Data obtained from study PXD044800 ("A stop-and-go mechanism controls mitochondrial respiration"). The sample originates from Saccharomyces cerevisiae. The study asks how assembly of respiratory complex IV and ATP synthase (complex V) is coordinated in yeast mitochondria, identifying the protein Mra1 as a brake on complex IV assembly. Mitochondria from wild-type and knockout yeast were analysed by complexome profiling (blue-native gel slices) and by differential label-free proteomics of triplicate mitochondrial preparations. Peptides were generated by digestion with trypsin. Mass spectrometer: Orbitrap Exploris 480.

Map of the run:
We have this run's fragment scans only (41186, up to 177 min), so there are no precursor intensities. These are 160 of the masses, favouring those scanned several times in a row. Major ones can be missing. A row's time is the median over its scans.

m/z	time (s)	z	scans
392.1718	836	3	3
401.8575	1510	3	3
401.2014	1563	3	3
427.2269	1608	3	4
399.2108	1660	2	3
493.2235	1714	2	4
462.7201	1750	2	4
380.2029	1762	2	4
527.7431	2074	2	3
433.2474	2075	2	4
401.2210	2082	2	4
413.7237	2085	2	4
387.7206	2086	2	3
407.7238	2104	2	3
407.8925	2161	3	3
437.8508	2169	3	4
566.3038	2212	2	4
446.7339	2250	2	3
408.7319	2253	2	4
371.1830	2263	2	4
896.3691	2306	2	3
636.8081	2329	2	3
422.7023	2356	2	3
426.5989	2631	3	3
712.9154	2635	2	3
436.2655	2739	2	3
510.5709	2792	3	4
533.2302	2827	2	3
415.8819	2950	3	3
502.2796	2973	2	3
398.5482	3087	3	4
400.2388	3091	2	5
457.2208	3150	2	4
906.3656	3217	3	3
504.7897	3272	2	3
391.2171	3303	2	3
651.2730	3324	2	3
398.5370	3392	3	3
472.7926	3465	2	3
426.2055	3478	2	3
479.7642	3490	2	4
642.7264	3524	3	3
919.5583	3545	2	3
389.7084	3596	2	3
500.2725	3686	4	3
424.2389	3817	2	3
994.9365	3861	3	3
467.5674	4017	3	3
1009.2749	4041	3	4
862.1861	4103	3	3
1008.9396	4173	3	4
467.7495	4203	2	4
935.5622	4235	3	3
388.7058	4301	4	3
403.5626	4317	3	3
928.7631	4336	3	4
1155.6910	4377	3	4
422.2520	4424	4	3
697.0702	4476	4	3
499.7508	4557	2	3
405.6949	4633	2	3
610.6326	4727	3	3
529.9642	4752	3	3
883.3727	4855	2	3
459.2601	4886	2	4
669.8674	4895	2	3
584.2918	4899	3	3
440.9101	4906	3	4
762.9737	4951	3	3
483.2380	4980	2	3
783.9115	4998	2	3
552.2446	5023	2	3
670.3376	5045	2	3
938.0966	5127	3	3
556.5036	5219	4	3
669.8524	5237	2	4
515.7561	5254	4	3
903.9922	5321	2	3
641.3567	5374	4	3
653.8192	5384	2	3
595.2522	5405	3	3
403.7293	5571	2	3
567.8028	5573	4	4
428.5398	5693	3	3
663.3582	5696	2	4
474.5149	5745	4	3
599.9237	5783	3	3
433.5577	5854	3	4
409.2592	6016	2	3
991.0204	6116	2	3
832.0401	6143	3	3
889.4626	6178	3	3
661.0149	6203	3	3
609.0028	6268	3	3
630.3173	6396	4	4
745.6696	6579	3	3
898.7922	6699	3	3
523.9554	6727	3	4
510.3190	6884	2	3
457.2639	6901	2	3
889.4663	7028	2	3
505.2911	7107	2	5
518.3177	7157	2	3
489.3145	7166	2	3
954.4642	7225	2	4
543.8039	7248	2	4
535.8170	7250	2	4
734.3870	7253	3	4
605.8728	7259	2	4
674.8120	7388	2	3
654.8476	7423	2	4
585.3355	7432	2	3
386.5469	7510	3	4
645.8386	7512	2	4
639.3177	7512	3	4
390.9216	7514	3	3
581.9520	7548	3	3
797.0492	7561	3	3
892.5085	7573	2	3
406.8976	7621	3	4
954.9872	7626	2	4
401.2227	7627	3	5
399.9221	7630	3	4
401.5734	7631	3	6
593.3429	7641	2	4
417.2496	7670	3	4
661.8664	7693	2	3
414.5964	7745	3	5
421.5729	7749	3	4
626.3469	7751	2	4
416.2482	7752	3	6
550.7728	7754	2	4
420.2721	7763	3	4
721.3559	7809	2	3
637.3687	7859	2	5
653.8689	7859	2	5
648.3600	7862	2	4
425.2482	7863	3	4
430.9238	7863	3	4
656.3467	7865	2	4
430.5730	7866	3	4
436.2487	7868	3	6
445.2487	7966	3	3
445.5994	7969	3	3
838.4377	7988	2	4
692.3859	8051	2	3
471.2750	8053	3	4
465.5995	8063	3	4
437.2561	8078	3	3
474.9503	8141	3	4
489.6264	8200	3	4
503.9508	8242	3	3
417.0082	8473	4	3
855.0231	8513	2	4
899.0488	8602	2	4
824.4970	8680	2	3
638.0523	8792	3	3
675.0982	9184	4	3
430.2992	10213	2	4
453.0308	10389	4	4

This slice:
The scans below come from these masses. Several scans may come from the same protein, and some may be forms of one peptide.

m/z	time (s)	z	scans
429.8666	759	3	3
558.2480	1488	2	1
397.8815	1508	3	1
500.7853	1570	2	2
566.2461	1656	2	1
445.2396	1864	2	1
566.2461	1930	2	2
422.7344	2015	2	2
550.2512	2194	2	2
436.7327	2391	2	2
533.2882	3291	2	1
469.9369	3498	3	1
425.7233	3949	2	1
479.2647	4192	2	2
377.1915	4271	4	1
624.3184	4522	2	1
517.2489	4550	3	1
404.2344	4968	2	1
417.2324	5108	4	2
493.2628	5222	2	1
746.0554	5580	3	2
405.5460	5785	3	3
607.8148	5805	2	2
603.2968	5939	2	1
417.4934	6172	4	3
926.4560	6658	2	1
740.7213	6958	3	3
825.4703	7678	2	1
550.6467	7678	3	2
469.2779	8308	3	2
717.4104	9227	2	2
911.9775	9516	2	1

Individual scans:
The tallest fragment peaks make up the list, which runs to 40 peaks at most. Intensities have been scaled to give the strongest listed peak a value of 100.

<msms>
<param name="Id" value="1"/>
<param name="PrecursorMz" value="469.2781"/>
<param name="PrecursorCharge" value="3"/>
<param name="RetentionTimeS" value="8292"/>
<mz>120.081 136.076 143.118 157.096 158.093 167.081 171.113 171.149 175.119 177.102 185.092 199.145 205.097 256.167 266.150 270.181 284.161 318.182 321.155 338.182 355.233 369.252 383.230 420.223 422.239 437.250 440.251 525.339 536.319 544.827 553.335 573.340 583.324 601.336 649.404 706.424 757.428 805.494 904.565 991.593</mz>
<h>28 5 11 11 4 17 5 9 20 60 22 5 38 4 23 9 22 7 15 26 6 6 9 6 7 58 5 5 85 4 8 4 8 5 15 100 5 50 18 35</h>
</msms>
Best match: GFLPSVVGIVVYR
Certainty: confident, 99%
Protein: ADP,ATP carrier protein 2 (PET9, P18239)
Fragment assignments: Imm-F = 120.08, Imm-Y = 136.08, internal GI-CO = 143.12, internal VG = 157.10, y1-NH3 = 158.09, internal PS-H2O = 167.08, internal GI = 171.11, internal VV-CO = 171.15, y1 = 175.12, a2 = 177.10, internal PS = 185.09, internal VV = 199.15, b2 = 205.10, internal VVG = 256.17, internal PSV-H2O = 266.15, internal VGI = 270.18, internal PSV = 284.16, b3 = 318.18, y2-NH3 = 321.16, y2 = 338.18, internal VVGI = 369.25, internal PSVV = 383.23, y3-NH3 = 420.22, y3 = 437.25, internal PSVVG = 440.25, y4 = 536.32, y10²⁺ = 544.83, internal PSVVGI = 553.34, a6 = 573.34, b6-H2O = 583.32, b6 = 601.34, y5 = 649.40, y6 = 706.42, b8 = 757.43, y7 = 805.49, y8 = 904.57, y9 = 991.59

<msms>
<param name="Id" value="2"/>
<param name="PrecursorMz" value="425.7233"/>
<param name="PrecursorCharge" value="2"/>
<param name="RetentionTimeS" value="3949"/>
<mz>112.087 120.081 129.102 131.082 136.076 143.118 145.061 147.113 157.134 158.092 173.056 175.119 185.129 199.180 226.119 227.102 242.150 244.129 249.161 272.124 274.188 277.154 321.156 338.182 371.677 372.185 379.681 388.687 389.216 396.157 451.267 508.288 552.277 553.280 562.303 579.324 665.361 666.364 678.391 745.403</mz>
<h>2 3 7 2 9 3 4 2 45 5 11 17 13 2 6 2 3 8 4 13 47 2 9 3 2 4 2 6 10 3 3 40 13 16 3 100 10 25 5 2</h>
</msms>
Best match: DGVAGLYR
Certainty: confident, 99%
Protein: ADP,ATP carrier protein 2 (PET9, P18239)
Fragment assignments: Imm-R-NH3 = 112.09, Imm-Y = 136.08, a2 = 145.06, y1-NH3 = 158.09, b2 = 173.06, y1 = 175.12, internal AGL = 242.15, a3 = 244.13, internal LY-CO = 249.16, b3 = 272.12, internal LY = 277.15, y2-NH3 = 321.16, y2 = 338.18, y3 = 451.27, y4 = 508.29, y5-NH3 = 562.30, y5 = 579.32, y6 = 678.39

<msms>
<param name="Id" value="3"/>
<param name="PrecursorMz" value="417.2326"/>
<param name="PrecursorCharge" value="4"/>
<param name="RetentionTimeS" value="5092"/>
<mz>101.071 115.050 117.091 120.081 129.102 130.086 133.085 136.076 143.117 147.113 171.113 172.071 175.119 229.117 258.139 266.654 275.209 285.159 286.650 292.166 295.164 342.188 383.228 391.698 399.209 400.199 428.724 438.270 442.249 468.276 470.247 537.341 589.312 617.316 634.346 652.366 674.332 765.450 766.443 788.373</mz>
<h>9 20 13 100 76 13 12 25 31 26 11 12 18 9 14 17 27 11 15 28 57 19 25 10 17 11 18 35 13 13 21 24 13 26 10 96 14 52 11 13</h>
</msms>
Best match: GGARQFNGLIDVYKK
Certainty: confident, 99%
Protein: ADP,ATP carrier protein 2 (PET9, P18239)
Fragment assignments: Imm-Q = 101.07, b2 = 115.05, Imm-F = 120.08, y1-H2O = 129.10, y1-NH3 = 130.09, Imm-Y = 136.08, internal GL-CO = 143.12, y1 = 147.11, internal GL = 171.11, internal NG = 172.07, internal ID = 229.12, y2 = 275.21, internal YK = 292.17, b4 = 342.19, y6²⁺ = 383.23, y3 = 438.27, y11³⁺ = 442.25, y8²⁺ = 468.28, b5 = 470.25, y4 = 537.34, b6 = 617.32, y5-H2O = 634.35, y5 = 652.37, y6 = 765.45, b8 = 788.37

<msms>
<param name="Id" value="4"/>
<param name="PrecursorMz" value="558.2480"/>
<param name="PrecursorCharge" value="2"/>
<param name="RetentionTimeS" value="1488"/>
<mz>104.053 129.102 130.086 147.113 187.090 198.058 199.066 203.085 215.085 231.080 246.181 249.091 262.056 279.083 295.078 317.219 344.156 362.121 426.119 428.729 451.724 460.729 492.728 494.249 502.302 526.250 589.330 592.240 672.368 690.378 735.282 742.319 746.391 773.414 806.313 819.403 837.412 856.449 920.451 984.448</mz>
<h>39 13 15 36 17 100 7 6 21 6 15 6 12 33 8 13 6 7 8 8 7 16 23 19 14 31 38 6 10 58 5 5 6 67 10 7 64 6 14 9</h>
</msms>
Best match: MM[Oxidation]M[Oxidation]TSGQAVK
Certainty: confident, 98%
Protein: ADP,ATP carrier protein 2 (PET9, P18239) (or a close relative)
Fragment assignments: Imm-M = 104.05, y1-H2O = 129.10, y1-NH3 = 130.09, y1 = 147.11, b2-CH4SO = 215.09, internal M[Oxidation]T-H2O = 231.08, y2 = 246.18, internal M[Oxidation]T = 249.09, b2 = 279.08, internal M[Oxidation]M[Oxidation] = 295.08, y3 = 317.22, internal SGQA = 344.16, b3-CH4SO = 362.12, b3 = 426.12, y9-CH4SO²⁺ = 460.73, y9²⁺ = 492.73, y5 = 502.30, p-CH4SO²⁺ = 526.25, y6 = 589.33, y7-H2O = 672.37, y7 = 690.38, b7-CH4SO = 735.28, y8-CH4SO = 773.41, b8-CH4SO = 806.31, y8-H2O = 819.40, y8 = 837.41, y9-CH4SO = 920.45, y9 = 984.45

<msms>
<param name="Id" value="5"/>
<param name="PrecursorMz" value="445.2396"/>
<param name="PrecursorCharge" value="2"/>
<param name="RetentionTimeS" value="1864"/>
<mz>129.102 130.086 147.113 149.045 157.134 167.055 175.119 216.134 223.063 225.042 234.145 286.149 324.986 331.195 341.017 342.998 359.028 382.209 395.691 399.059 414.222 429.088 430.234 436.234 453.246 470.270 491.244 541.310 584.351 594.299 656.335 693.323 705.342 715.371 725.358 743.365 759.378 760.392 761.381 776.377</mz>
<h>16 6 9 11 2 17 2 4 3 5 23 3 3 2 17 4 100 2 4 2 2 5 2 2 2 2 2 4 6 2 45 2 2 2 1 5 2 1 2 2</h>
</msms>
Best match: [Formyl]-TRLAADSK
Certainty: leaning, 75%
Close rivals: T[Formyl]RLAADSK - doubtful, 10%
Localization is not certain.
Protein: ADP,ATP carrier protein 2 (PET9, P18239)
Fragment assignments (best match): y1-H2O = 129.10, y1-NH3 = 130.09, y1 = 147.11, y2-H2O = 216.13, y2 = 234.15, b2 = 286.15, b3-NH3 = 382.21, p-H2O²⁺ = 436.23, b4-NH3 = 453.25, b4 = 470.27, y5 = 491.24, b5 = 541.31, b6 = 656.34, a7 = 715.37, b7-H2O = 725.36, b7 = 743.37

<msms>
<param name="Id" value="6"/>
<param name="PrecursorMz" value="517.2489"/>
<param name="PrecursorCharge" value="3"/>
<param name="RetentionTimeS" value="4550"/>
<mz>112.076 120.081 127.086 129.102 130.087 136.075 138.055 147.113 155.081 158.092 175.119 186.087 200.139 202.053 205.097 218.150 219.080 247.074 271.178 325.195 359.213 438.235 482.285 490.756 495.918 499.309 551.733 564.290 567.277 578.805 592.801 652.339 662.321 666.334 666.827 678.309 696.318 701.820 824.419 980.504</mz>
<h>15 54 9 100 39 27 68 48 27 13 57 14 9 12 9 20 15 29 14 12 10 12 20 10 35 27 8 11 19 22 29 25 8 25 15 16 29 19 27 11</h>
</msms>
Best match: AM[Oxidation]FGFK[Formyl]KEEGYAK
Certainty: fairly confident, 85%
Protein: ADP,ATP carrier protein 2 (PET9, P18239)
Fragment assignments: Imm-F = 120.08, y1-H2O = 129.10, y1-NH3 = 130.09, Imm-Y = 136.08, y1 = 147.11, b2-CH4SO = 155.08, y2-H2O = 200.14, internal FG = 205.10, y2 = 218.15, b2 = 219.08, y4 = 438.24, y8²⁺ = 490.76, p-CH4SO³⁺ = 495.92, y9²⁺ = 564.29, y5 = 567.28, y10²⁺ = 592.80, y11²⁺ = 666.33, y6-H2O = 678.31, y6 = 696.32, y7 = 824.42, y8 = 980.50

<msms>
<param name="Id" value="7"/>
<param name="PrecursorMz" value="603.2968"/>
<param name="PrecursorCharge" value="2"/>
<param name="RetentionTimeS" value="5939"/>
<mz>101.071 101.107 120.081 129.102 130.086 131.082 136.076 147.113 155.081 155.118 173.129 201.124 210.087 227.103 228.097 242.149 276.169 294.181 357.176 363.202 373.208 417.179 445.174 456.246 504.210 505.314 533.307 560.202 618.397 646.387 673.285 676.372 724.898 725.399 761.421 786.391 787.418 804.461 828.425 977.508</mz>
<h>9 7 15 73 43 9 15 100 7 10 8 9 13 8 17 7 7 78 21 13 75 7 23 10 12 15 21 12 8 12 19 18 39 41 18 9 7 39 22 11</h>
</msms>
Best match: KYAGILDC[Trioxidation]FK
Certainty: fairly confident, 90%
Protein: ADP,ATP carrier protein 2 (PET9, P18239)
Fragment assignments: a1 = 101.11, Imm-F = 120.08, y1-H2O = 129.10, y1-NH3 = 130.09, Imm-Y = 136.08, y1 = 147.11, internal AGI = 242.15, y2-H2O = 276.17, y2 = 294.18, b3 = 363.20, y3 = 445.17, a5 = 505.31, b5 = 533.31, y4 = 560.20, a6 = 618.40, b6 = 646.39, y5 = 673.29, b7 = 761.42

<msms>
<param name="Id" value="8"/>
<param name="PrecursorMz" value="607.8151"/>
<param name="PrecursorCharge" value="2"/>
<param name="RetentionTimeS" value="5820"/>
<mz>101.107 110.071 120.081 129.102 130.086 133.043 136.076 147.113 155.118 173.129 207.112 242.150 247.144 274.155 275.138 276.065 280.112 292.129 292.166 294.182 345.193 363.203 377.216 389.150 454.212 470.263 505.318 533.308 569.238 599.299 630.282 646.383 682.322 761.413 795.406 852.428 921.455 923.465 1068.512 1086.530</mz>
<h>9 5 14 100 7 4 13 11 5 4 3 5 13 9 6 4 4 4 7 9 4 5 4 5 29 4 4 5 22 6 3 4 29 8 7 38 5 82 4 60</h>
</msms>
Against scan 7, this peptide measures about 9.04 Da heavier. Shared peaks include that scan's b3, b5, b7, y1 and y2. Shifted by that mass: scan 7's y3 to 454.21, y4 to 569.24, y5 to 682.32.
Best match: KYAGILDC[Carbamidomethyl]FK
Certainty: confident, 99%
Protein: ADP,ATP carrier protein 2 (PET9, P18239)
Fragment assignments: a1 = 101.11, Imm-F = 120.08, y1-H2O = 129.10, y1-NH3 = 130.09, Imm-C(cam) = 133.04, Imm-Y = 136.08, y1 = 147.11, internal AGI = 242.15, b2-H2O = 274.16, b2-NH3 = 275.14, internal DC[Carbamidomethyl] = 276.07, internal YAG = 292.13, b2 = 292.17, y2 = 294.18, b3-H2O = 345.19, b3 = 363.20, internal LDC[Carbamidomethyl] = 389.15, y3 = 454.21, b5 = 533.31, y4 = 569.24, p-NH3²⁺ = 599.30, y5 = 682.32, b7 = 761.41, y6 = 795.41, y7 = 852.43, b8 = 921.46, y8 = 923.47, b9 = 1068.51, y9 = 1086.53

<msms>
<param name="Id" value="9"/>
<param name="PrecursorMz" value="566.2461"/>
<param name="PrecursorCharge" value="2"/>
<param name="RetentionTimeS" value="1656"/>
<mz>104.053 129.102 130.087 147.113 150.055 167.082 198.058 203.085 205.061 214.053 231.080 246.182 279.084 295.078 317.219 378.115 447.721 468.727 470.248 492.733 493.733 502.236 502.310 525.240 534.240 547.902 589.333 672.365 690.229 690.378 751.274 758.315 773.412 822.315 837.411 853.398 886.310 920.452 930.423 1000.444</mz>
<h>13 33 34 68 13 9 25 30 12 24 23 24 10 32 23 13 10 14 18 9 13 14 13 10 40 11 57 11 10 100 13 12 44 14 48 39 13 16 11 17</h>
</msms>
Against scan 4, the neutral mass is about 16.00 Da heavier. The peaks in common include scan 4's y1, y2, y3, y6, y7 and y8. Shifted by that mass: that scan's b2 to 295.08, y9 to 1000.44.
Best match: MM[Dioxidation]M[Oxidation]TSGQAVK
Certainty: leaning, 70%
Close rivals: M[Dioxidation]MM[Oxidation]TSGQAVK - doubtful, 15%
Localization is not certain.
Protein: ADP,ATP carrier protein 2 (PET9, P18239) (or a close relative)
Fragment assignments (best match): Imm-M = 104.05, y1-H2O = 129.10, y1-NH3 = 130.09, y1 = 147.11, y2 = 246.18, b2 = 295.08, y3 = 317.22, b3-CH4SO = 378.12, y6 = 589.33, y7-H2O = 672.37, y7 = 690.38, b7-CH4SO = 751.27, y8-CH4SO = 773.41, b8-CH4SO = 822.32, y8 = 837.41, b8 = 886.31, y9 = 1000.44

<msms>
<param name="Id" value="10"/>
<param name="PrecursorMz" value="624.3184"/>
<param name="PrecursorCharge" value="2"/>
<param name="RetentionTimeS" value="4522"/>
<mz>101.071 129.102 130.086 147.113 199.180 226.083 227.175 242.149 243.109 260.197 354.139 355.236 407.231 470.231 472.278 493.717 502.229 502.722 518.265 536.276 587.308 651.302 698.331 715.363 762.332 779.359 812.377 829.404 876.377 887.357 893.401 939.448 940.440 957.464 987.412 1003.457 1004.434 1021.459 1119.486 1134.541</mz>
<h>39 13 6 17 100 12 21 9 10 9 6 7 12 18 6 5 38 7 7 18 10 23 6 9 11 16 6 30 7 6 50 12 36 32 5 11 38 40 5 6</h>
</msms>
Best match: LIQNQDEM[Oxidation]LK
Certainty: tentative, 50%
Close rivals: LIQNQDEM[Oxidation]IK - tentative, 50%
I/L variants: identical fragment masses.
Protein: ADP,ATP carrier protein 2 (PET9, P18239) (or a close relative)
Fragment assignments (best match): Imm-Q = 101.07, y1-H2O = 129.10, y1-NH3 = 130.09, y1 = 147.11, a2 = 199.18, b2 = 227.18, internal IQ = 242.15, internal QN = 243.11, y2 = 260.20, b3 = 355.24, y3 = 407.23, y4-CH4SO = 472.28, y8-H2O²⁺ = 502.23, y8-NH3²⁺ = 502.72, y4-H2O = 518.27, y4 = 536.28, y5-CH4SO = 587.31, y5 = 651.30, y6-CH4SO = 715.36, y6-NH3 = 762.33, y6 = 779.36, y7-CH4SO = 829.40, y7-NH3 = 876.38, y7 = 893.40, y8-CH4SO = 957.46, y8-H2O = 1003.46, y8-NH3 = 1004.43, y8 = 1021.46, y9 = 1134.54

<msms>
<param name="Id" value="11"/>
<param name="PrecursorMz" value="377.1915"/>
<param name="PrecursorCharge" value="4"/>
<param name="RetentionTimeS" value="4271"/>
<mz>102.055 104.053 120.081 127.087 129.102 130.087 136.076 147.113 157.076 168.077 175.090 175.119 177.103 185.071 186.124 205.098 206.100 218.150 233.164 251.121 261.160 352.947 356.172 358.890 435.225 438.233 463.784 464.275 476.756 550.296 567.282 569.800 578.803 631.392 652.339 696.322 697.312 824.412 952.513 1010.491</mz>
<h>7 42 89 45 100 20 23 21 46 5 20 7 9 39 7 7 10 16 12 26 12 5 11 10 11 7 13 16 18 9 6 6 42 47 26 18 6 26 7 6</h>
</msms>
Relative to scan 6, the neutral mass is about 43.99 Da lighter. The peaks in common include that scan's y1, y2, y4, y5, y6 and y7.
Best match: AMFGFKKEEGYAK
Certainty: confident, 99%
Protein: ADP,ATP carrier protein 2 (PET9, P18239)
Fragment assignments: Imm-E = 102.06, Imm-M = 104.05, Imm-F = 120.08, y1-H2O = 129.10, y1-NH3 = 130.09, Imm-Y = 136.08, y1 = 147.11, a2 = 175.09, internal FG-CO = 177.10, b2-H2O = 185.07, internal FG = 205.10, y2 = 218.15, y11³⁺ = 435.23, y4 = 438.23, y8²⁺ = 476.76, y9²⁺ = 550.30, y5 = 567.28, y10-H2O²⁺ = 569.80, y10²⁺ = 578.80, y11²⁺ = 652.34, y6 = 696.32, y7 = 824.41, y8 = 952.51

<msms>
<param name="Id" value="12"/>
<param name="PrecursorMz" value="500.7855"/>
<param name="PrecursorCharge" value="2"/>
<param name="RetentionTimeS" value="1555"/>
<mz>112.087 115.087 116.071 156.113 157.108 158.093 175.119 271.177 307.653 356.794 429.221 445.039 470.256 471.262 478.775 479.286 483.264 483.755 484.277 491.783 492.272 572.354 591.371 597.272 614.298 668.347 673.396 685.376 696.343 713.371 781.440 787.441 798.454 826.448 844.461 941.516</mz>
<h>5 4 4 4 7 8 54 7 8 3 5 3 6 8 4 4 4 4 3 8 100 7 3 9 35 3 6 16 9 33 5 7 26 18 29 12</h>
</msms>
Best match: RGNTANVIR
Certainty: tentative, 50%
Close rivals: RGNTANVLR - tentative, 50%
I/L variants: identical fragment masses.
Protein: ADP,ATP carrier protein 2 (PET9, P18239) (or a close relative)
Fragment assignments (best match): Imm-R-NH3 = 112.09, y1-H2O = 157.11, y1-NH3 = 158.09, y1 = 175.12, y2-NH3 = 271.18, b6²⁺ = 307.65, b4 = 429.22, p-H2O²⁺ = 491.78, p-NH3²⁺ = 492.27, y5 = 572.35, b6-NH3 = 597.27, b6 = 614.30, y6 = 673.40, a7 = 685.38, b7-NH3 = 696.34, b7 = 713.37, y7 = 787.44, a8 = 798.45, b8 = 826.45, y8 = 844.46

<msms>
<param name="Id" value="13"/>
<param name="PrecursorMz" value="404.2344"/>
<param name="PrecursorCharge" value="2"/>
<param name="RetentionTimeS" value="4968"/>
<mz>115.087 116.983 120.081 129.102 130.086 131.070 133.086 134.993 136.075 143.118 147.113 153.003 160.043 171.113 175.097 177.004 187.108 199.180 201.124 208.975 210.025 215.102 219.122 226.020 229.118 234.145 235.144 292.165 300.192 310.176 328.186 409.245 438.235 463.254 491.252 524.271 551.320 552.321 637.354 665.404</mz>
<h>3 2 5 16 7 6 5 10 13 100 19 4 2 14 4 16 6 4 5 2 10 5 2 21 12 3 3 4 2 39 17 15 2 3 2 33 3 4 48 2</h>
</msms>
Best match: GLLDVYK
Certainty: tentative, 50%
Close rivals: GLIDVYK - tentative, 50%
I/L variants: identical fragment masses.
Protein: ADP,ATP carrier protein 2 (PET9, P18239) (or a close relative)
Fragment assignments (best match): y1-H2O = 129.10, y1-NH3 = 130.09, Imm-Y = 136.08, a2 = 143.12, y1 = 147.11, b2 = 171.11, internal DV-CO = 187.11, internal LD-CO = 201.12, internal DV = 215.10, internal LD = 229.12, y2-H2O = 292.17, y2 = 310.18, internal LDV = 328.19, y3 = 409.25, internal LDVY = 491.25, y4 = 524.27, y5 = 637.35

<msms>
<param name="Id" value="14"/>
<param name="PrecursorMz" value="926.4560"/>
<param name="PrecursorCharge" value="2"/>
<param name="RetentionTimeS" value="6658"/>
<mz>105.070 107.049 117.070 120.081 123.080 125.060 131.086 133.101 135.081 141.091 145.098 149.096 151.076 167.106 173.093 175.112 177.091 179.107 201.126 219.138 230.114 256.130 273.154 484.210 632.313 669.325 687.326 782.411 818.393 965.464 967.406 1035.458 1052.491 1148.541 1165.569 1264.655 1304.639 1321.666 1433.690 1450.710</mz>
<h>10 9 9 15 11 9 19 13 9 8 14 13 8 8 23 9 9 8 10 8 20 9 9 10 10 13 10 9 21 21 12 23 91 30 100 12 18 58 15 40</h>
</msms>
Best match: TATQEGVISFWRGNTAN
Certainty: confident, 99%
Protein: ADP,ATP carrier protein 2 (PET9, P18239)
Fragment assignments: Imm-F = 120.08, a2 = 145.10, b2 = 173.09, internal TQ = 230.11, b3-H2O = 256.13, y6 = 632.31, b7-H2O = 669.33, b7 = 687.33, b8-H2O = 782.41, y7 = 818.39, y8 = 965.46, y9-NH3 = 1035.46, y9 = 1052.49, y10-NH3 = 1148.54, y10 = 1165.57, y11 = 1264.66, y12-NH3 = 1304.64, y12 = 1321.67, y13 = 1450.71

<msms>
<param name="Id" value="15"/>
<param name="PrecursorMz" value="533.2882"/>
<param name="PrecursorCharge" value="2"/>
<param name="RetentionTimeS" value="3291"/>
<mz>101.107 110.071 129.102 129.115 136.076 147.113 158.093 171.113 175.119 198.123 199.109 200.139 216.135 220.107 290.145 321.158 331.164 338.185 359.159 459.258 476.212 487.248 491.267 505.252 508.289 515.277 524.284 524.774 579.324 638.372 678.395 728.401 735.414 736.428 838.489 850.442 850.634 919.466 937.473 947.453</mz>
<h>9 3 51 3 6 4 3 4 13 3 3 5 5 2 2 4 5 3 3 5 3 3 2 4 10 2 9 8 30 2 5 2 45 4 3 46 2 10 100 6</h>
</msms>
Compared with scan 2, this peptide measures about 215.13 Da heavier. Shared peaks include scan 2's y1, y2, y4, y5 and y6. Moved by the same mass: that scan's b3 to 487.25 (b5 here).
Best match: KSDGVAGLYR
Certainty: confident, 99%
Protein: ADP,ATP carrier protein 2 (PET9, P18239)
Fragment assignments: a1 = 101.11, Imm-R = 129.12, Imm-Y = 136.08, y1-NH3 = 158.09, internal VA = 171.11, y1 = 175.12, b2-H2O = 198.12, b2-NH3 = 199.11, b2 = 216.14, y2-NH3 = 321.16, b3 = 331.16, y2 = 338.19, internal SDGV = 359.16, a5 = 459.26, b5 = 487.25, y4-NH3 = 491.27, y4 = 508.29, p-H2O²⁺ = 524.28, p-NH3²⁺ = 524.77, y5 = 579.32, y6 = 678.40, b8 = 728.40, y7 = 735.41, y8 = 850.44, y9-H2O = 919.47, y9 = 937.47

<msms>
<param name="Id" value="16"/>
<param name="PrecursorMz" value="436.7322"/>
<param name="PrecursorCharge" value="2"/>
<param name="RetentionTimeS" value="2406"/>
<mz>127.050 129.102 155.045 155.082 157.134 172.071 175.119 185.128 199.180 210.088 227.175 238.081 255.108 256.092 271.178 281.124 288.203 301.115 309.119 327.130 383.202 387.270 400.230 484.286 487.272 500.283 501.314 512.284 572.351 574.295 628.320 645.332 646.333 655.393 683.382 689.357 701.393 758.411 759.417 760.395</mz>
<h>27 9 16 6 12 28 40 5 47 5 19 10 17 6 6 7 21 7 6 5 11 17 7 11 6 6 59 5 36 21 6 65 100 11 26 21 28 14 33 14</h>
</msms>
Best match: GNT[Formyl]ANVLR
Certainty: tentative, 45%
Close rivals: GNT[Formyl]ANVIR - tentative, 45%
I/L variants: identical fragment masses.
Protein: ADP,ATP carrier protein 2 (PET9, P18239) (or a close relative)
Fragment assignments (best match): b2-NH3 = 155.05, b2 = 172.07, y1 = 175.12, y2-NH3 = 271.18, y2 = 288.20, b3 = 301.12, y3 = 387.27, y4-NH3 = 484.29, y4 = 501.31, y5 = 572.35, y6-H2O = 683.38, y6 = 701.39

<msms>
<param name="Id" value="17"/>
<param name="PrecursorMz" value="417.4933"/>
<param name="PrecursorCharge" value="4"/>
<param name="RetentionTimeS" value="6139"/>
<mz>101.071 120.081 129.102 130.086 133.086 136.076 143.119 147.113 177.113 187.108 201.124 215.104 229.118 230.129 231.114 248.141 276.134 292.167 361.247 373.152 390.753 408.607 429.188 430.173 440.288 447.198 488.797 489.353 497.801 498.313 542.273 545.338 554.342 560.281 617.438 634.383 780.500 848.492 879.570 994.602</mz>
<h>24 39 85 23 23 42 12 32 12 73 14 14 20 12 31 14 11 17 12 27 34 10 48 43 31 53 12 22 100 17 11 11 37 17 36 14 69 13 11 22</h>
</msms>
Best match: QFNGLLDVYKKTLK
Certainty: tentative, 50%
Close rivals: QFNGLIDVYKKTLK - tentative, 50%
I/L variants: identical fragment masses.
Protein: ADP,ATP carrier protein 2 (PET9, P18239) (or a close relative)
Fragment assignments (best match): a1 = 101.07, Imm-F = 120.08, y1-H2O = 129.10, y1-NH3 = 130.09, Imm-Y = 136.08, y1 = 147.11, internal DV-CO = 187.11, internal LD-CO = 201.12, internal DV = 215.10, internal LD = 229.12, a2 = 248.14, b2 = 276.13, internal YK = 292.17, y3 = 361.25, b3-NH3 = 373.15, y6²⁺ = 390.75, b4-H2O = 429.19, b4-NH3 = 430.17, y7²⁺ = 440.29, b4 = 447.20, y8-H2O²⁺ = 488.80, y8²⁺ = 497.80, b5-H2O = 542.27, y9-H2O²⁺ = 545.34, y9²⁺ = 554.34, b5 = 560.28, y5 = 617.44, y6 = 780.50, y7 = 879.57, y8 = 994.60

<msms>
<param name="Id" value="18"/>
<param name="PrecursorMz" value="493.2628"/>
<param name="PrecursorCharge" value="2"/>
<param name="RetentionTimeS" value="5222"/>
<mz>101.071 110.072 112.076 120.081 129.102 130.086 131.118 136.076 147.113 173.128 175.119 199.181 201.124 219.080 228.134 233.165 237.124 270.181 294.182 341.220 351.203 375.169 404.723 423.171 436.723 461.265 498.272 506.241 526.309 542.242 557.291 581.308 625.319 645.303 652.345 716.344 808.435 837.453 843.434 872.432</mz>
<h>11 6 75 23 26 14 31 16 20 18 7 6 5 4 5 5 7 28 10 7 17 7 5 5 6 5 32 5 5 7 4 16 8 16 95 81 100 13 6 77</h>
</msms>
Best match: IK[Formyl]AM[Oxidation]FGFK
Certainty: fairly confident, 85%
Protein: ADP,ATP carrier protein 2 (PET9, P18239)
Fragment assignments: Imm-F = 120.08, y1-H2O = 129.10, y1-NH3 = 130.09, y1 = 147.11, b2 = 270.18, y2 = 294.18, b3 = 341.22, y3 = 351.20, internal K[Formyl]AM[Oxidation] = 375.17, y7-CH4SO²⁺ = 404.72, internal AM[Oxidation]FG = 423.17, y7²⁺ = 436.72, p-CH4SO²⁺ = 461.27, y4 = 498.27, y5-CH4SO = 581.31, y5 = 645.30, y6-CH4SO = 652.35, y6 = 716.34, y7-CH4SO = 808.44, y7 = 872.43

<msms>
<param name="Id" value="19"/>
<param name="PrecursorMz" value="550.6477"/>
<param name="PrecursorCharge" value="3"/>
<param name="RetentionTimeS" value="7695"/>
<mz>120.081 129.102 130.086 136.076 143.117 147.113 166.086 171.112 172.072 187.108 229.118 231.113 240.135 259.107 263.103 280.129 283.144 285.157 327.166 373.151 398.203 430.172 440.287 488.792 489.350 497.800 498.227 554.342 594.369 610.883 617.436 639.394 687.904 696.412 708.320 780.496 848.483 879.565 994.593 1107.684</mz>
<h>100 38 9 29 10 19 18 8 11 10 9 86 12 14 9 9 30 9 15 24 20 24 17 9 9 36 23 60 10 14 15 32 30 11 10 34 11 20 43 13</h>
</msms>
Best match: [Gln->pyro-Glu]-QFNGLLDVYKKTLK
Certainty: tentative, 50%
Close rivals: [Gln->pyro-Glu]-QFNGLIDVYKKTLK - tentative, 50%
I/L variants: identical fragment masses.
Protein: ADP,ATP carrier protein 2 (PET9, P18239) (or a close relative)
Fragment assignments (best match): Imm-F = 120.08, y1-H2O = 129.10, y1-NH3 = 130.09, Imm-Y = 136.08, internal GL-CO = 143.12, y1 = 147.11, internal GL = 171.11, internal NG = 172.07, internal LD = 229.12, a2 = 231.11, b2 = 259.11, internal NGL = 285.16, b3 = 373.15, b4 = 430.17, y7²⁺ = 440.29, y8-H2O²⁺ = 488.79, y8²⁺ = 497.80, y9²⁺ = 554.34, y10²⁺ = 610.88, y5 = 617.44, y11²⁺ = 639.39, y12-NH3²⁺ = 687.90, y12²⁺ = 696.41, y6 = 780.50, y7 = 879.57, y8 = 994.59, y9 = 1107.68

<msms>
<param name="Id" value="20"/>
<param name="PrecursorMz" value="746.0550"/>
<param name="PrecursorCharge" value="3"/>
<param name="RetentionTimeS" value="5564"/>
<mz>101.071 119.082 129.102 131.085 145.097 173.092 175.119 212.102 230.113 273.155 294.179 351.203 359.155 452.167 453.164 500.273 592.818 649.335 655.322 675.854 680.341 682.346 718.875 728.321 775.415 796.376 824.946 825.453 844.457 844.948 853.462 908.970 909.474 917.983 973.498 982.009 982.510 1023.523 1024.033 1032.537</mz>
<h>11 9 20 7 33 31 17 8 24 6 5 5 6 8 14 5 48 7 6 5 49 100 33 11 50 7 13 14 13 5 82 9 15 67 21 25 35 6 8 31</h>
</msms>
Best match: TATQEGVISFW[Oxidation]RGNTANVIR
Certainty: doubtful, 35%
Protein: ADP,ATP carrier protein 2 (PET9, P18239), if the peptide is right
Fragment assignments: Imm-Q = 101.07, a2 = 145.10, b2 = 173.09, y1 = 175.12, internal TQ-H2O = 212.10, internal TQ = 230.11, internal TQE = 359.16, y10-H2O²⁺ = 592.82, y12²⁺ = 718.88, y13²⁺ = 775.42, y14²⁺ = 824.95, y14²⁺+i = 825.45, y8 = 844.46, y15-NH3²⁺ = 844.95, y15²⁺ = 853.46, y16-H2O²⁺ = 908.97, y16-NH3²⁺ = 909.47, y16²⁺ = 917.98, y17-NH3²⁺ = 973.50, y17²⁺ = 982.01, y17²⁺+i = 982.51, y18-H2O²⁺ = 1023.52, y18-H2O²⁺+i = 1024.03, y18²⁺ = 1032.54

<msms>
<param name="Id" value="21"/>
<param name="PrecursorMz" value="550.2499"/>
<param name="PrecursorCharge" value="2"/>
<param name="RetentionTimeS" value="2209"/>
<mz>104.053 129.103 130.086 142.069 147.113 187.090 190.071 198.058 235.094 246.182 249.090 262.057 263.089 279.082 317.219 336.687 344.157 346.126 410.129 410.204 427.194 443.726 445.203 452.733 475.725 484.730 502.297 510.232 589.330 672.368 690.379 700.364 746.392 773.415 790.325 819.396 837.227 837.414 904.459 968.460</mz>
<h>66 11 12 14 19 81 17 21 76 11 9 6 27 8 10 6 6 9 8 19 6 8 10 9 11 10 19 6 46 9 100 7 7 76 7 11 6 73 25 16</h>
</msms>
Compared with scan 4, this peptide measures about 16.00 Da lighter. The peaks in common include that scan's y1, y2, y3, y5, y6, y7 and y8. Shifted by that mass, divided by the ion's charge: that scan's b2 to 263.09, b3 to 410.13, y9 to 968.46, y9²⁺ to 484.73.
Best match: MMM[Oxidation]TSGQAVK
Certainty: confident, 99%
Protein: ADP,ATP carrier protein 2 (PET9, P18239) (or a close relative)
Fragment assignments: Imm-M = 104.05, y1-H2O = 129.10, y1-NH3 = 130.09, y1 = 147.11, a2 = 235.09, y2 = 246.18, internal M[Oxidation]T = 249.09, b2 = 263.09, internal MM[Oxidation] = 279.08, y3 = 317.22, y7-H2O²⁺ = 336.69, internal SGQA = 344.16, b3-CH4SO = 346.13, b3 = 410.13, y8-H2O²⁺ = 410.20, y9-CH4SO²⁺ = 452.73, y9-H2O²⁺ = 475.73, y9²⁺ = 484.73, y5 = 502.30, y6 = 589.33, y7-H2O = 672.37, y7 = 690.38, y8-CH4SO = 773.42, b8-CH4SO = 790.33, y8-H2O = 819.40, y8 = 837.41, y9-CH4SO = 904.46, y9 = 968.46

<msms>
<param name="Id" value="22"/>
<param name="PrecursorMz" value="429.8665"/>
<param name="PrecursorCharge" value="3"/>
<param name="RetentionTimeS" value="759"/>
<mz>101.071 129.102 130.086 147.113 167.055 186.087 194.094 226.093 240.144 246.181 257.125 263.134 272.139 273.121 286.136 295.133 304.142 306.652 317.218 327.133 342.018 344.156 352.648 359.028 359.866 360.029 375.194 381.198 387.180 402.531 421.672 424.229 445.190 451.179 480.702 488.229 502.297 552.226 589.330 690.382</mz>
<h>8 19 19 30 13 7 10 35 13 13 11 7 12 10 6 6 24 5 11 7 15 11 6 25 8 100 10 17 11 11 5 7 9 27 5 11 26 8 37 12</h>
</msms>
Best match: RMM[Dioxidation]M[Oxidation]TSGQAVK
Certainty: tentative, 50%
Close rivals: RM[Dioxidation]MM[Oxidation]TSGQAVK - tentative, 40%
Localization is not certain.
Protein: ADP,ATP carrier protein 2 (PET9, P18239) (or a close relative)
Fragment assignments (best match): Imm-Q = 101.07, y1-H2O = 129.10, y1-NH3 = 130.09, y1 = 147.11, b3²⁺ = 226.09, y2 = 246.18, internal GQA = 257.13, internal SGQ = 273.12, y3 = 317.22, internal SGQA = 344.16, b3 = 451.18, y5 = 502.30, y6 = 589.33, y7 = 690.38

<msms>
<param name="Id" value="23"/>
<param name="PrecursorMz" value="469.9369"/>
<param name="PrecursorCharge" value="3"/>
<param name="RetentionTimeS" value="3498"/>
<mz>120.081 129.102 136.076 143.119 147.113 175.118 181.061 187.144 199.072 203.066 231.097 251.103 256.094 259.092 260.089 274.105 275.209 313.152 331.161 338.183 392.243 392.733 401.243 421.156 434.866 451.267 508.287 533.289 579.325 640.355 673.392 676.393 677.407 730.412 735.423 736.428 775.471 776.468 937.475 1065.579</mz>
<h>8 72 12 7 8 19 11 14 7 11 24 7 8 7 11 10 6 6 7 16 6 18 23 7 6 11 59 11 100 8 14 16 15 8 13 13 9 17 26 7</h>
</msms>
Compared with scan 15, this peptide measures about 342.23 Da heavier. The peaks in common include that scan's y1, y2, y4, y5, y7 and y9. Shifted by that mass: that scan's b3 to 673.39 (b6 here).
Best match: KTLKSDGVAGLYR
Certainty: confident, 99%
Protein: ADP,ATP carrier protein 2 (PET9, P18239)
Fragment assignments: Imm-Y = 136.08, y1 = 175.12, internal SD = 203.07, internal SDG = 260.09, internal KSD-H2O = 313.15, internal KSD = 331.16, y2 = 338.18, y3 = 451.27, y4 = 508.29, y10²⁺ = 533.29, y5 = 579.33, y12²⁺ = 640.36, b6 = 673.39, b7 = 730.41, y7 = 735.42, y9 = 937.48, y10 = 1065.58

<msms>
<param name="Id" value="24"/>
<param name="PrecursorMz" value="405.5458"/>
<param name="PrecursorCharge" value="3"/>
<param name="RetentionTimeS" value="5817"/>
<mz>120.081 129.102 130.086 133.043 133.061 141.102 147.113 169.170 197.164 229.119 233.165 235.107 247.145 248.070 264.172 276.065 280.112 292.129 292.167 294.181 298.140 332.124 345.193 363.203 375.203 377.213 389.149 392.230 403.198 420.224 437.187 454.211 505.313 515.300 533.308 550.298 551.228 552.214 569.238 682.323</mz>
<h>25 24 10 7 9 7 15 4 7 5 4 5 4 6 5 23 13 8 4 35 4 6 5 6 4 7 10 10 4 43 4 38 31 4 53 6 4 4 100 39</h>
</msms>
Same neutral mass as scan 8, in a different charge state and at about the same time. Recurring here: that scan's b2, b3, b5, y1, y2, y3, y4 and y5.
Best match: KYAGILDC[Carbamidomethyl]FK
Certainty: confident, 99%
Protein: ADP,ATP carrier protein 2 (PET9, P18239)
Fragment assignments: Imm-F = 120.08, y1-H2O = 129.10, y1-NH3 = 130.09, Imm-C(cam) = 133.04, y1 = 147.11, internal LD = 229.12, internal YA = 235.11, internal DC[Carbamidomethyl]-CO = 248.07, a2 = 264.17, internal DC[Carbamidomethyl] = 276.07, internal YAG = 292.13, b2 = 292.17, y2 = 294.18, b3-H2O = 345.19, b3 = 363.20, internal LDC[Carbamidomethyl] = 389.15, a4 = 392.23, b4-NH3 = 403.20, b4 = 420.22, y3-NH3 = 437.19, y3 = 454.21, a5 = 505.31, b5-H2O = 515.30, b5 = 533.31, y4-H2O = 551.23, y4-NH3 = 552.21, y4 = 569.24, y5 = 682.32

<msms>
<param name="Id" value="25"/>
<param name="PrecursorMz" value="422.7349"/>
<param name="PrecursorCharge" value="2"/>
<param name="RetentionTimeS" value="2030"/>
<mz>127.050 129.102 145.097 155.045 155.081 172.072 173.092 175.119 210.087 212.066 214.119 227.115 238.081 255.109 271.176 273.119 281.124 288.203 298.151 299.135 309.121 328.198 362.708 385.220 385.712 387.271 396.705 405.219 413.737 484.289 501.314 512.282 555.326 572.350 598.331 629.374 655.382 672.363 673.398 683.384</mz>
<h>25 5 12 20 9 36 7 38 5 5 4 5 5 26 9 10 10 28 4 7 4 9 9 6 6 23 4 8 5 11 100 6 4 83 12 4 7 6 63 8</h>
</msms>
Best match: GNTANVLR
Certainty: tentative, 50%
Close rivals: GNTANVIR - tentative, 50%
I/L variants: identical fragment masses.
Protein: ADP,ATP carrier protein 2 (PET9, P18239) (or a close relative)
Fragment assignments (best match): internal TA-CO = 145.10, b2-NH3 = 155.05, internal TA-H2O = 155.08, b2 = 172.07, internal TA = 173.09, y1 = 175.12, internal NV = 214.12, b3-H2O = 255.11, y2-NH3 = 271.18, b3 = 273.12, y2 = 288.20, y6-H2O²⁺ = 328.20, y7-H2O²⁺ = 385.22, y7-NH3²⁺ = 385.71, y3 = 387.27, y4-NH3 = 484.29, y4 = 501.31, y5-NH3 = 555.33, y5 = 572.35, y6-H2O = 655.38, y6 = 673.40

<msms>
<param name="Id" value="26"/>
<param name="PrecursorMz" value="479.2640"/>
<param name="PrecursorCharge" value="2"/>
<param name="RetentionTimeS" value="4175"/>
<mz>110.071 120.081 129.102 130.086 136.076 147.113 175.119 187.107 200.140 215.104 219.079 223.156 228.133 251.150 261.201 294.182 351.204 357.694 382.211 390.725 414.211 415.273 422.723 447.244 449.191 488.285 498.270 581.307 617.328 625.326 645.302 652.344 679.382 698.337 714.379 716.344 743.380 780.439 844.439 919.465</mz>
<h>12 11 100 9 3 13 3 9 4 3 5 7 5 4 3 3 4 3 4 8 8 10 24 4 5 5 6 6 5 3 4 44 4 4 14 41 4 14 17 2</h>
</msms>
Relative to scan 18, this peptide measures about 28.00 Da lighter. The peaks in common include that scan's y1, y2, y3, y4, y5 and y6. Moved by the same mass, divided by the ion's charge: scan 18's y7 to 844.44, y7²⁺ to 422.72.
Best match: IKAM[Oxidation]FGFK
Certainty: confident, 99%
Protein: ADP,ATP carrier protein 2 (PET9, P18239)
Fragment assignments: Imm-F = 120.08, y1-H2O = 129.10, y1-NH3 = 130.09, y1 = 147.11, y2 = 294.18, y3 = 351.20, y7-CH4SO²⁺ = 390.73, y7-NH3²⁺ = 414.21, y7²⁺ = 422.72, y4 = 498.27, y5-CH4SO = 581.31, y5 = 645.30, y6-CH4SO = 652.34, y6 = 716.34, y7-CH4SO = 780.44, y7 = 844.44

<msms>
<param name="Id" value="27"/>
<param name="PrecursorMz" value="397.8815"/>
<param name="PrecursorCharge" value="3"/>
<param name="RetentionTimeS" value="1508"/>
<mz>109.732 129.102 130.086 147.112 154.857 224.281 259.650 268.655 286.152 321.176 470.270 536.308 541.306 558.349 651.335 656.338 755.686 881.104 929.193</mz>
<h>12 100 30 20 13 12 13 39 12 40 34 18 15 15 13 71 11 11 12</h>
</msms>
Best match: [Formyl]-TRLAADSKSSK
Certainty: fairly confident, 85%
Protein: ADP,ATP carrier protein 2 (PET9, P18239)
Fragment assignments: y1-H2O = 129.10, y1-NH3 = 130.09, y1 = 147.11, y5-H2O²⁺ = 259.65, y5²⁺ = 268.66, b2 = 286.15, y3 = 321.18, b4 = 470.27, y5 = 536.31, b5 = 541.31, y6 = 651.34, b6 = 656.34

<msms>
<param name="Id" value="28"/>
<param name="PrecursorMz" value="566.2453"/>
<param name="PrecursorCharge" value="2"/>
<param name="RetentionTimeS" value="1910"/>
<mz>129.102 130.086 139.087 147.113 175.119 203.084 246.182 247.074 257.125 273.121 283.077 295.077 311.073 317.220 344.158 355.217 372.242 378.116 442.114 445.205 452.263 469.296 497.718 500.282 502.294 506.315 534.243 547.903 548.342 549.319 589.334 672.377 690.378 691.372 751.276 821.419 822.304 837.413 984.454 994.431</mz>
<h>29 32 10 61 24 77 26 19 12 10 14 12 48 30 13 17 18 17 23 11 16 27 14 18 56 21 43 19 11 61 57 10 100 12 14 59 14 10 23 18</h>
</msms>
Compared with scan 4, this peptide measures about 15.99 Da heavier. Recurring here: scan 4's y1, y2, y3, y5, y6, y7 and y9. Moved by the same mass: scan 4's b3 to 442.11.
Best match: M[Oxidation]M[Dioxidation]MTSGQAVK
Certainty: fairly confident, 90%
Protein: ADP,ATP carrier protein 2 (PET9, P18239) (or a close relative)
Fragment assignments: y1-H2O = 129.10, y1-NH3 = 130.09, y1 = 147.11, y2 = 246.18, b2-CH4SO = 247.07, internal GQA = 257.13, internal SGQ = 273.12, a2 = 283.08, internal M[Dioxidation]M = 295.08, b2 = 311.07, y3 = 317.22, internal SGQA = 344.16, b3-CH4SO = 378.12, b3 = 442.11, y5 = 502.29, p-CH4SO²⁺ = 534.24, y6 = 589.33, y7 = 690.38, b7-CH4SO = 751.28, y8 = 821.42, y9 = 984.45

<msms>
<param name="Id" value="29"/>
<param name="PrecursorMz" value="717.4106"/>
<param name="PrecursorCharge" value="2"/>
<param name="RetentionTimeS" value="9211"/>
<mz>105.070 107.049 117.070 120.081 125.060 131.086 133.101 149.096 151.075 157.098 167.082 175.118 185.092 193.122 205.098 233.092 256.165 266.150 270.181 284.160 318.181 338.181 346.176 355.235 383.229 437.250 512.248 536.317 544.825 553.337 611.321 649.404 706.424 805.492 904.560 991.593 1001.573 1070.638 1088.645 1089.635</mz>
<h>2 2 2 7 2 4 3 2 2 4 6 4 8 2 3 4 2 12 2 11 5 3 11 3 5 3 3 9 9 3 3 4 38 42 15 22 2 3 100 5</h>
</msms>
Relative to scan 1, this peptide measures about 27.99 Da heavier. Shared peaks include scan 1's y3, y4, y5, y6, y7, y8, y9 and y10²⁺. Moved by the same mass: that scan's b2 to 233.09, b3 to 346.18.
Best match: [Formyl]-GFLPSVVGIVVYR
Certainty: fairly confident, 85%
Protein: ADP,ATP carrier protein 2 (PET9, P18239)
Fragment assignments: Imm-F = 120.08, internal VG = 157.10, internal PS-H2O = 167.08, y1 = 175.12, internal PS = 185.09, a2 = 205.10, b2 = 233.09, internal VVG = 256.17, internal PSV-H2O = 266.15, internal VGI = 270.18, internal PSV = 284.16, a3 = 318.18, y2 = 338.18, b3 = 346.18, internal PSVV = 383.23, y3 = 437.25, b5-H2O = 512.25, y4 = 536.32, y10²⁺ = 544.83, internal PSVVGI = 553.34, b6-H2O = 611.32, y5 = 649.40, y6 = 706.42, y7 = 805.49, y8 = 904.56, y9 = 991.59, y10-H2O = 1070.64, y10 = 1088.65

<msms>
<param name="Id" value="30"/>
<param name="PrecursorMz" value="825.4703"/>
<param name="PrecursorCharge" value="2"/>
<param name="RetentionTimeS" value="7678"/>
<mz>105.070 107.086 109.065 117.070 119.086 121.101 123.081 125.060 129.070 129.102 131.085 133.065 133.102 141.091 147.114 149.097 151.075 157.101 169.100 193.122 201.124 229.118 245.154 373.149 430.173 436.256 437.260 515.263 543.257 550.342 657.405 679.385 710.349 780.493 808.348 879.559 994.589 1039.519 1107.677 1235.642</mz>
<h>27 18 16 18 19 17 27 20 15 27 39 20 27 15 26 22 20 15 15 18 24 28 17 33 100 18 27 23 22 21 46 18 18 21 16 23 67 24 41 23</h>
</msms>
Best match: [Gln->pyro-Glu]-QFNGLLDVYKKTLK
Certainty: tentative, 50%
Close rivals: [Gln->pyro-Glu]-QFNGLIDVYKKTLK - tentative, 50%
I/L variants: identical fragment masses.
Protein: ADP,ATP carrier protein 2 (PET9, P18239) (or a close relative)
Fragment assignments (best match): y1-H2O = 129.10, y1 = 147.11, b3 = 373.15, b4 = 430.17, a5 = 515.26, b5 = 543.26, y6 = 780.49, y7 = 879.56, y8 = 994.59, y9 = 1107.68

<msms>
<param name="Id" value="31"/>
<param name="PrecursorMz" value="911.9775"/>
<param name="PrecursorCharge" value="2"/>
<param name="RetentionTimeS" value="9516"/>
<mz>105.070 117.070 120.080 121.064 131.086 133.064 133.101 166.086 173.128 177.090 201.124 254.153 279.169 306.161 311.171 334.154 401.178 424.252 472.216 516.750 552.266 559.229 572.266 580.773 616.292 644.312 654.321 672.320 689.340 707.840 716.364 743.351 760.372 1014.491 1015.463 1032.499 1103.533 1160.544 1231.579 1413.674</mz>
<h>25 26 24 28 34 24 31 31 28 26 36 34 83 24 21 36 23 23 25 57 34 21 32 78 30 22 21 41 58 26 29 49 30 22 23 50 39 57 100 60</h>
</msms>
Best match: WFAGNLASGGAAGALSLLF
Certainty: confident, 99%
Protein: ADP,ATP carrier protein 2 (PET9, P18239) (or a close relative)
Fragment assignments: Imm-F = 120.08, y1 = 166.09, internal LS-CO = 173.13, internal LS = 201.12, y2 = 279.17, a2 = 306.16, b2 = 334.15, b5-NH3 = 559.23, b6 = 689.34, b7-NH3 = 743.35, b7 = 760.37, b11-NH3 = 1015.46, b12 = 1103.53, b13 = 1160.54, b14 = 1231.58, b16-H2O = 1413.67

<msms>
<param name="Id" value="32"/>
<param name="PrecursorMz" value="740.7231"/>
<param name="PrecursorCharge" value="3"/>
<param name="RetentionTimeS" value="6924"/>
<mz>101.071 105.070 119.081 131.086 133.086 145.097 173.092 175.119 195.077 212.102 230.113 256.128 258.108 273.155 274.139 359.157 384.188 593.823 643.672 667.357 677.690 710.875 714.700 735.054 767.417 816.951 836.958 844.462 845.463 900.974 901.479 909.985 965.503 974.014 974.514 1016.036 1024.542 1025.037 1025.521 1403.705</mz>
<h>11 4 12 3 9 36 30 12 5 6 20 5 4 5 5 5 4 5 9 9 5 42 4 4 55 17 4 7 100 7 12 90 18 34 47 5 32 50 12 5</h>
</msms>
Best match: TATQEGVISFWRGNTANVIR
Certainty: confident, 99%
Protein: ADP,ATP carrier protein 2 (PET9, P18239)
Fragment assignments: Imm-Q = 101.07, a2 = 145.10, b2 = 173.09, y1 = 175.12, internal TQ-H2O = 212.10, internal TQ = 230.11, b3-H2O = 256.13, internal QE = 258.11, b3 = 274.14, internal TQE = 359.16, b4-H2O = 384.19, y10²⁺ = 593.82, y11²⁺ = 667.36, y12²⁺ = 710.88, y13²⁺ = 767.42, y14²⁺ = 816.95, y8 = 844.46, y15²⁺ = 845.46, y16-H2O²⁺ = 900.97, y16-H2O²⁺+i = 901.48, y16²⁺ = 909.99, y17-NH3²⁺ = 965.50, y17²⁺ = 974.01, y17²⁺+i = 974.51, y18²⁺ = 1024.54, y18²⁺+i = 1025.04, y12-NH3 = 1403.71

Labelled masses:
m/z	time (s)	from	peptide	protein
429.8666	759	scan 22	RMM[Dioxidation]M[Oxidation]TSGQAVK (site uncertain)	PET9 (or a close relative)
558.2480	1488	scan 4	MM[Oxidation]M[Oxidation]TSGQAVK	PET9 (or a close relative)
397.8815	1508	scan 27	[Formyl]-TRLAADSKSSK	PET9
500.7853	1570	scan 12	RGNTANVIR (I or L uncertain)	PET9 (or a close relative)
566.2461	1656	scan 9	MM[Dioxidation]M[Oxidation]TSGQAVK (site uncertain)	PET9 (or a close relative)
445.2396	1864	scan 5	[Formyl]-TRLAADSK (site uncertain)	PET9
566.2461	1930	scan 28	M[Oxidation]M[Dioxidation]MTSGQAVK	PET9 (or a close relative)
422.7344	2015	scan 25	GNTANVLR (I or L uncertain)	PET9 (or a close relative)
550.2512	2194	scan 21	MMM[Oxidation]TSGQAVK	PET9 (or a close relative)
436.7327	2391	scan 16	GNT[Formyl]ANVLR (I or L uncertain)	PET9 (or a close relative)
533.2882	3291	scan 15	KSDGVAGLYR	PET9
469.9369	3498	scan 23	KTLKSDGVAGLYR	PET9
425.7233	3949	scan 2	DGVAGLYR	PET9
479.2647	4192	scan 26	IKAM[Oxidation]FGFK	PET9
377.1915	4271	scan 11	AMFGFKKEEGYAK	PET9
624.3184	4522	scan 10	LIQNQDEM[Oxidation]LK (I or L uncertain)	PET9 (or a close relative)
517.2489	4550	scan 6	AM[Oxidation]FGFK[Formyl]KEEGYAK	PET9
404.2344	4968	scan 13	GLLDVYK (I or L uncertain)	PET9 (or a close relative)
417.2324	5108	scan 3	GGARQFNGLIDVYKK	PET9
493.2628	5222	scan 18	IK[Formyl]AM[Oxidation]FGFK	PET9
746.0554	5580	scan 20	TATQEGVISFW[Oxidation]RGNTANVIR (only a guess)	PET9, if the peptide is right
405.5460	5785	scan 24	KYAGILDC[Carbamidomethyl]FK	PET9
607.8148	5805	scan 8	KYAGILDC[Carbamidomethyl]FK	PET9
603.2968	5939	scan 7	KYAGILDC[Trioxidation]FK	PET9
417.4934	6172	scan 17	QFNGLLDVYKKTLK (I or L uncertain)	PET9 (or a close relative)
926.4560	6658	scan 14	TATQEGVISFWRGNTAN	PET9
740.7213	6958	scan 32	TATQEGVISFWRGNTANVIR	PET9
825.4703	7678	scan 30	[Gln->pyro-Glu]-QFNGLLDVYKKTLK (I or L uncertain)	PET9 (or a close relative)
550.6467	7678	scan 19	[Gln->pyro-Glu]-QFNGLLDVYKKTLK (I or L uncertain)	PET9 (or a close relative)
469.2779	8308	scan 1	GFLPSVVGIVVYR	PET9
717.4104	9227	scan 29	[Formyl]-GFLPSVVGIVVYR	PET9
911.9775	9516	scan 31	WFAGNLASGGAAGALSLLF	PET9 (or a close relative)

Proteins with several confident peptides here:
- Scans 1, 2, 3, 4, 5, 6, 7, 8, 9, 10, 11, 12, 13, 14, 15, 16, 17, 18, 19, 21, 22, 23, 24, 25, 26, 27, 28, 29, 30, 31 and 32: 20 peptides of ADP,ATP carrier protein 2 (PET9, P18239). These scans cover residues 50-59, 66-75, 77-96, 111-144, 153-163, 165-204 and 254-264 of its 318 residues. 8 of the peptides could also come from a close relative. Scan 20 may belong here too.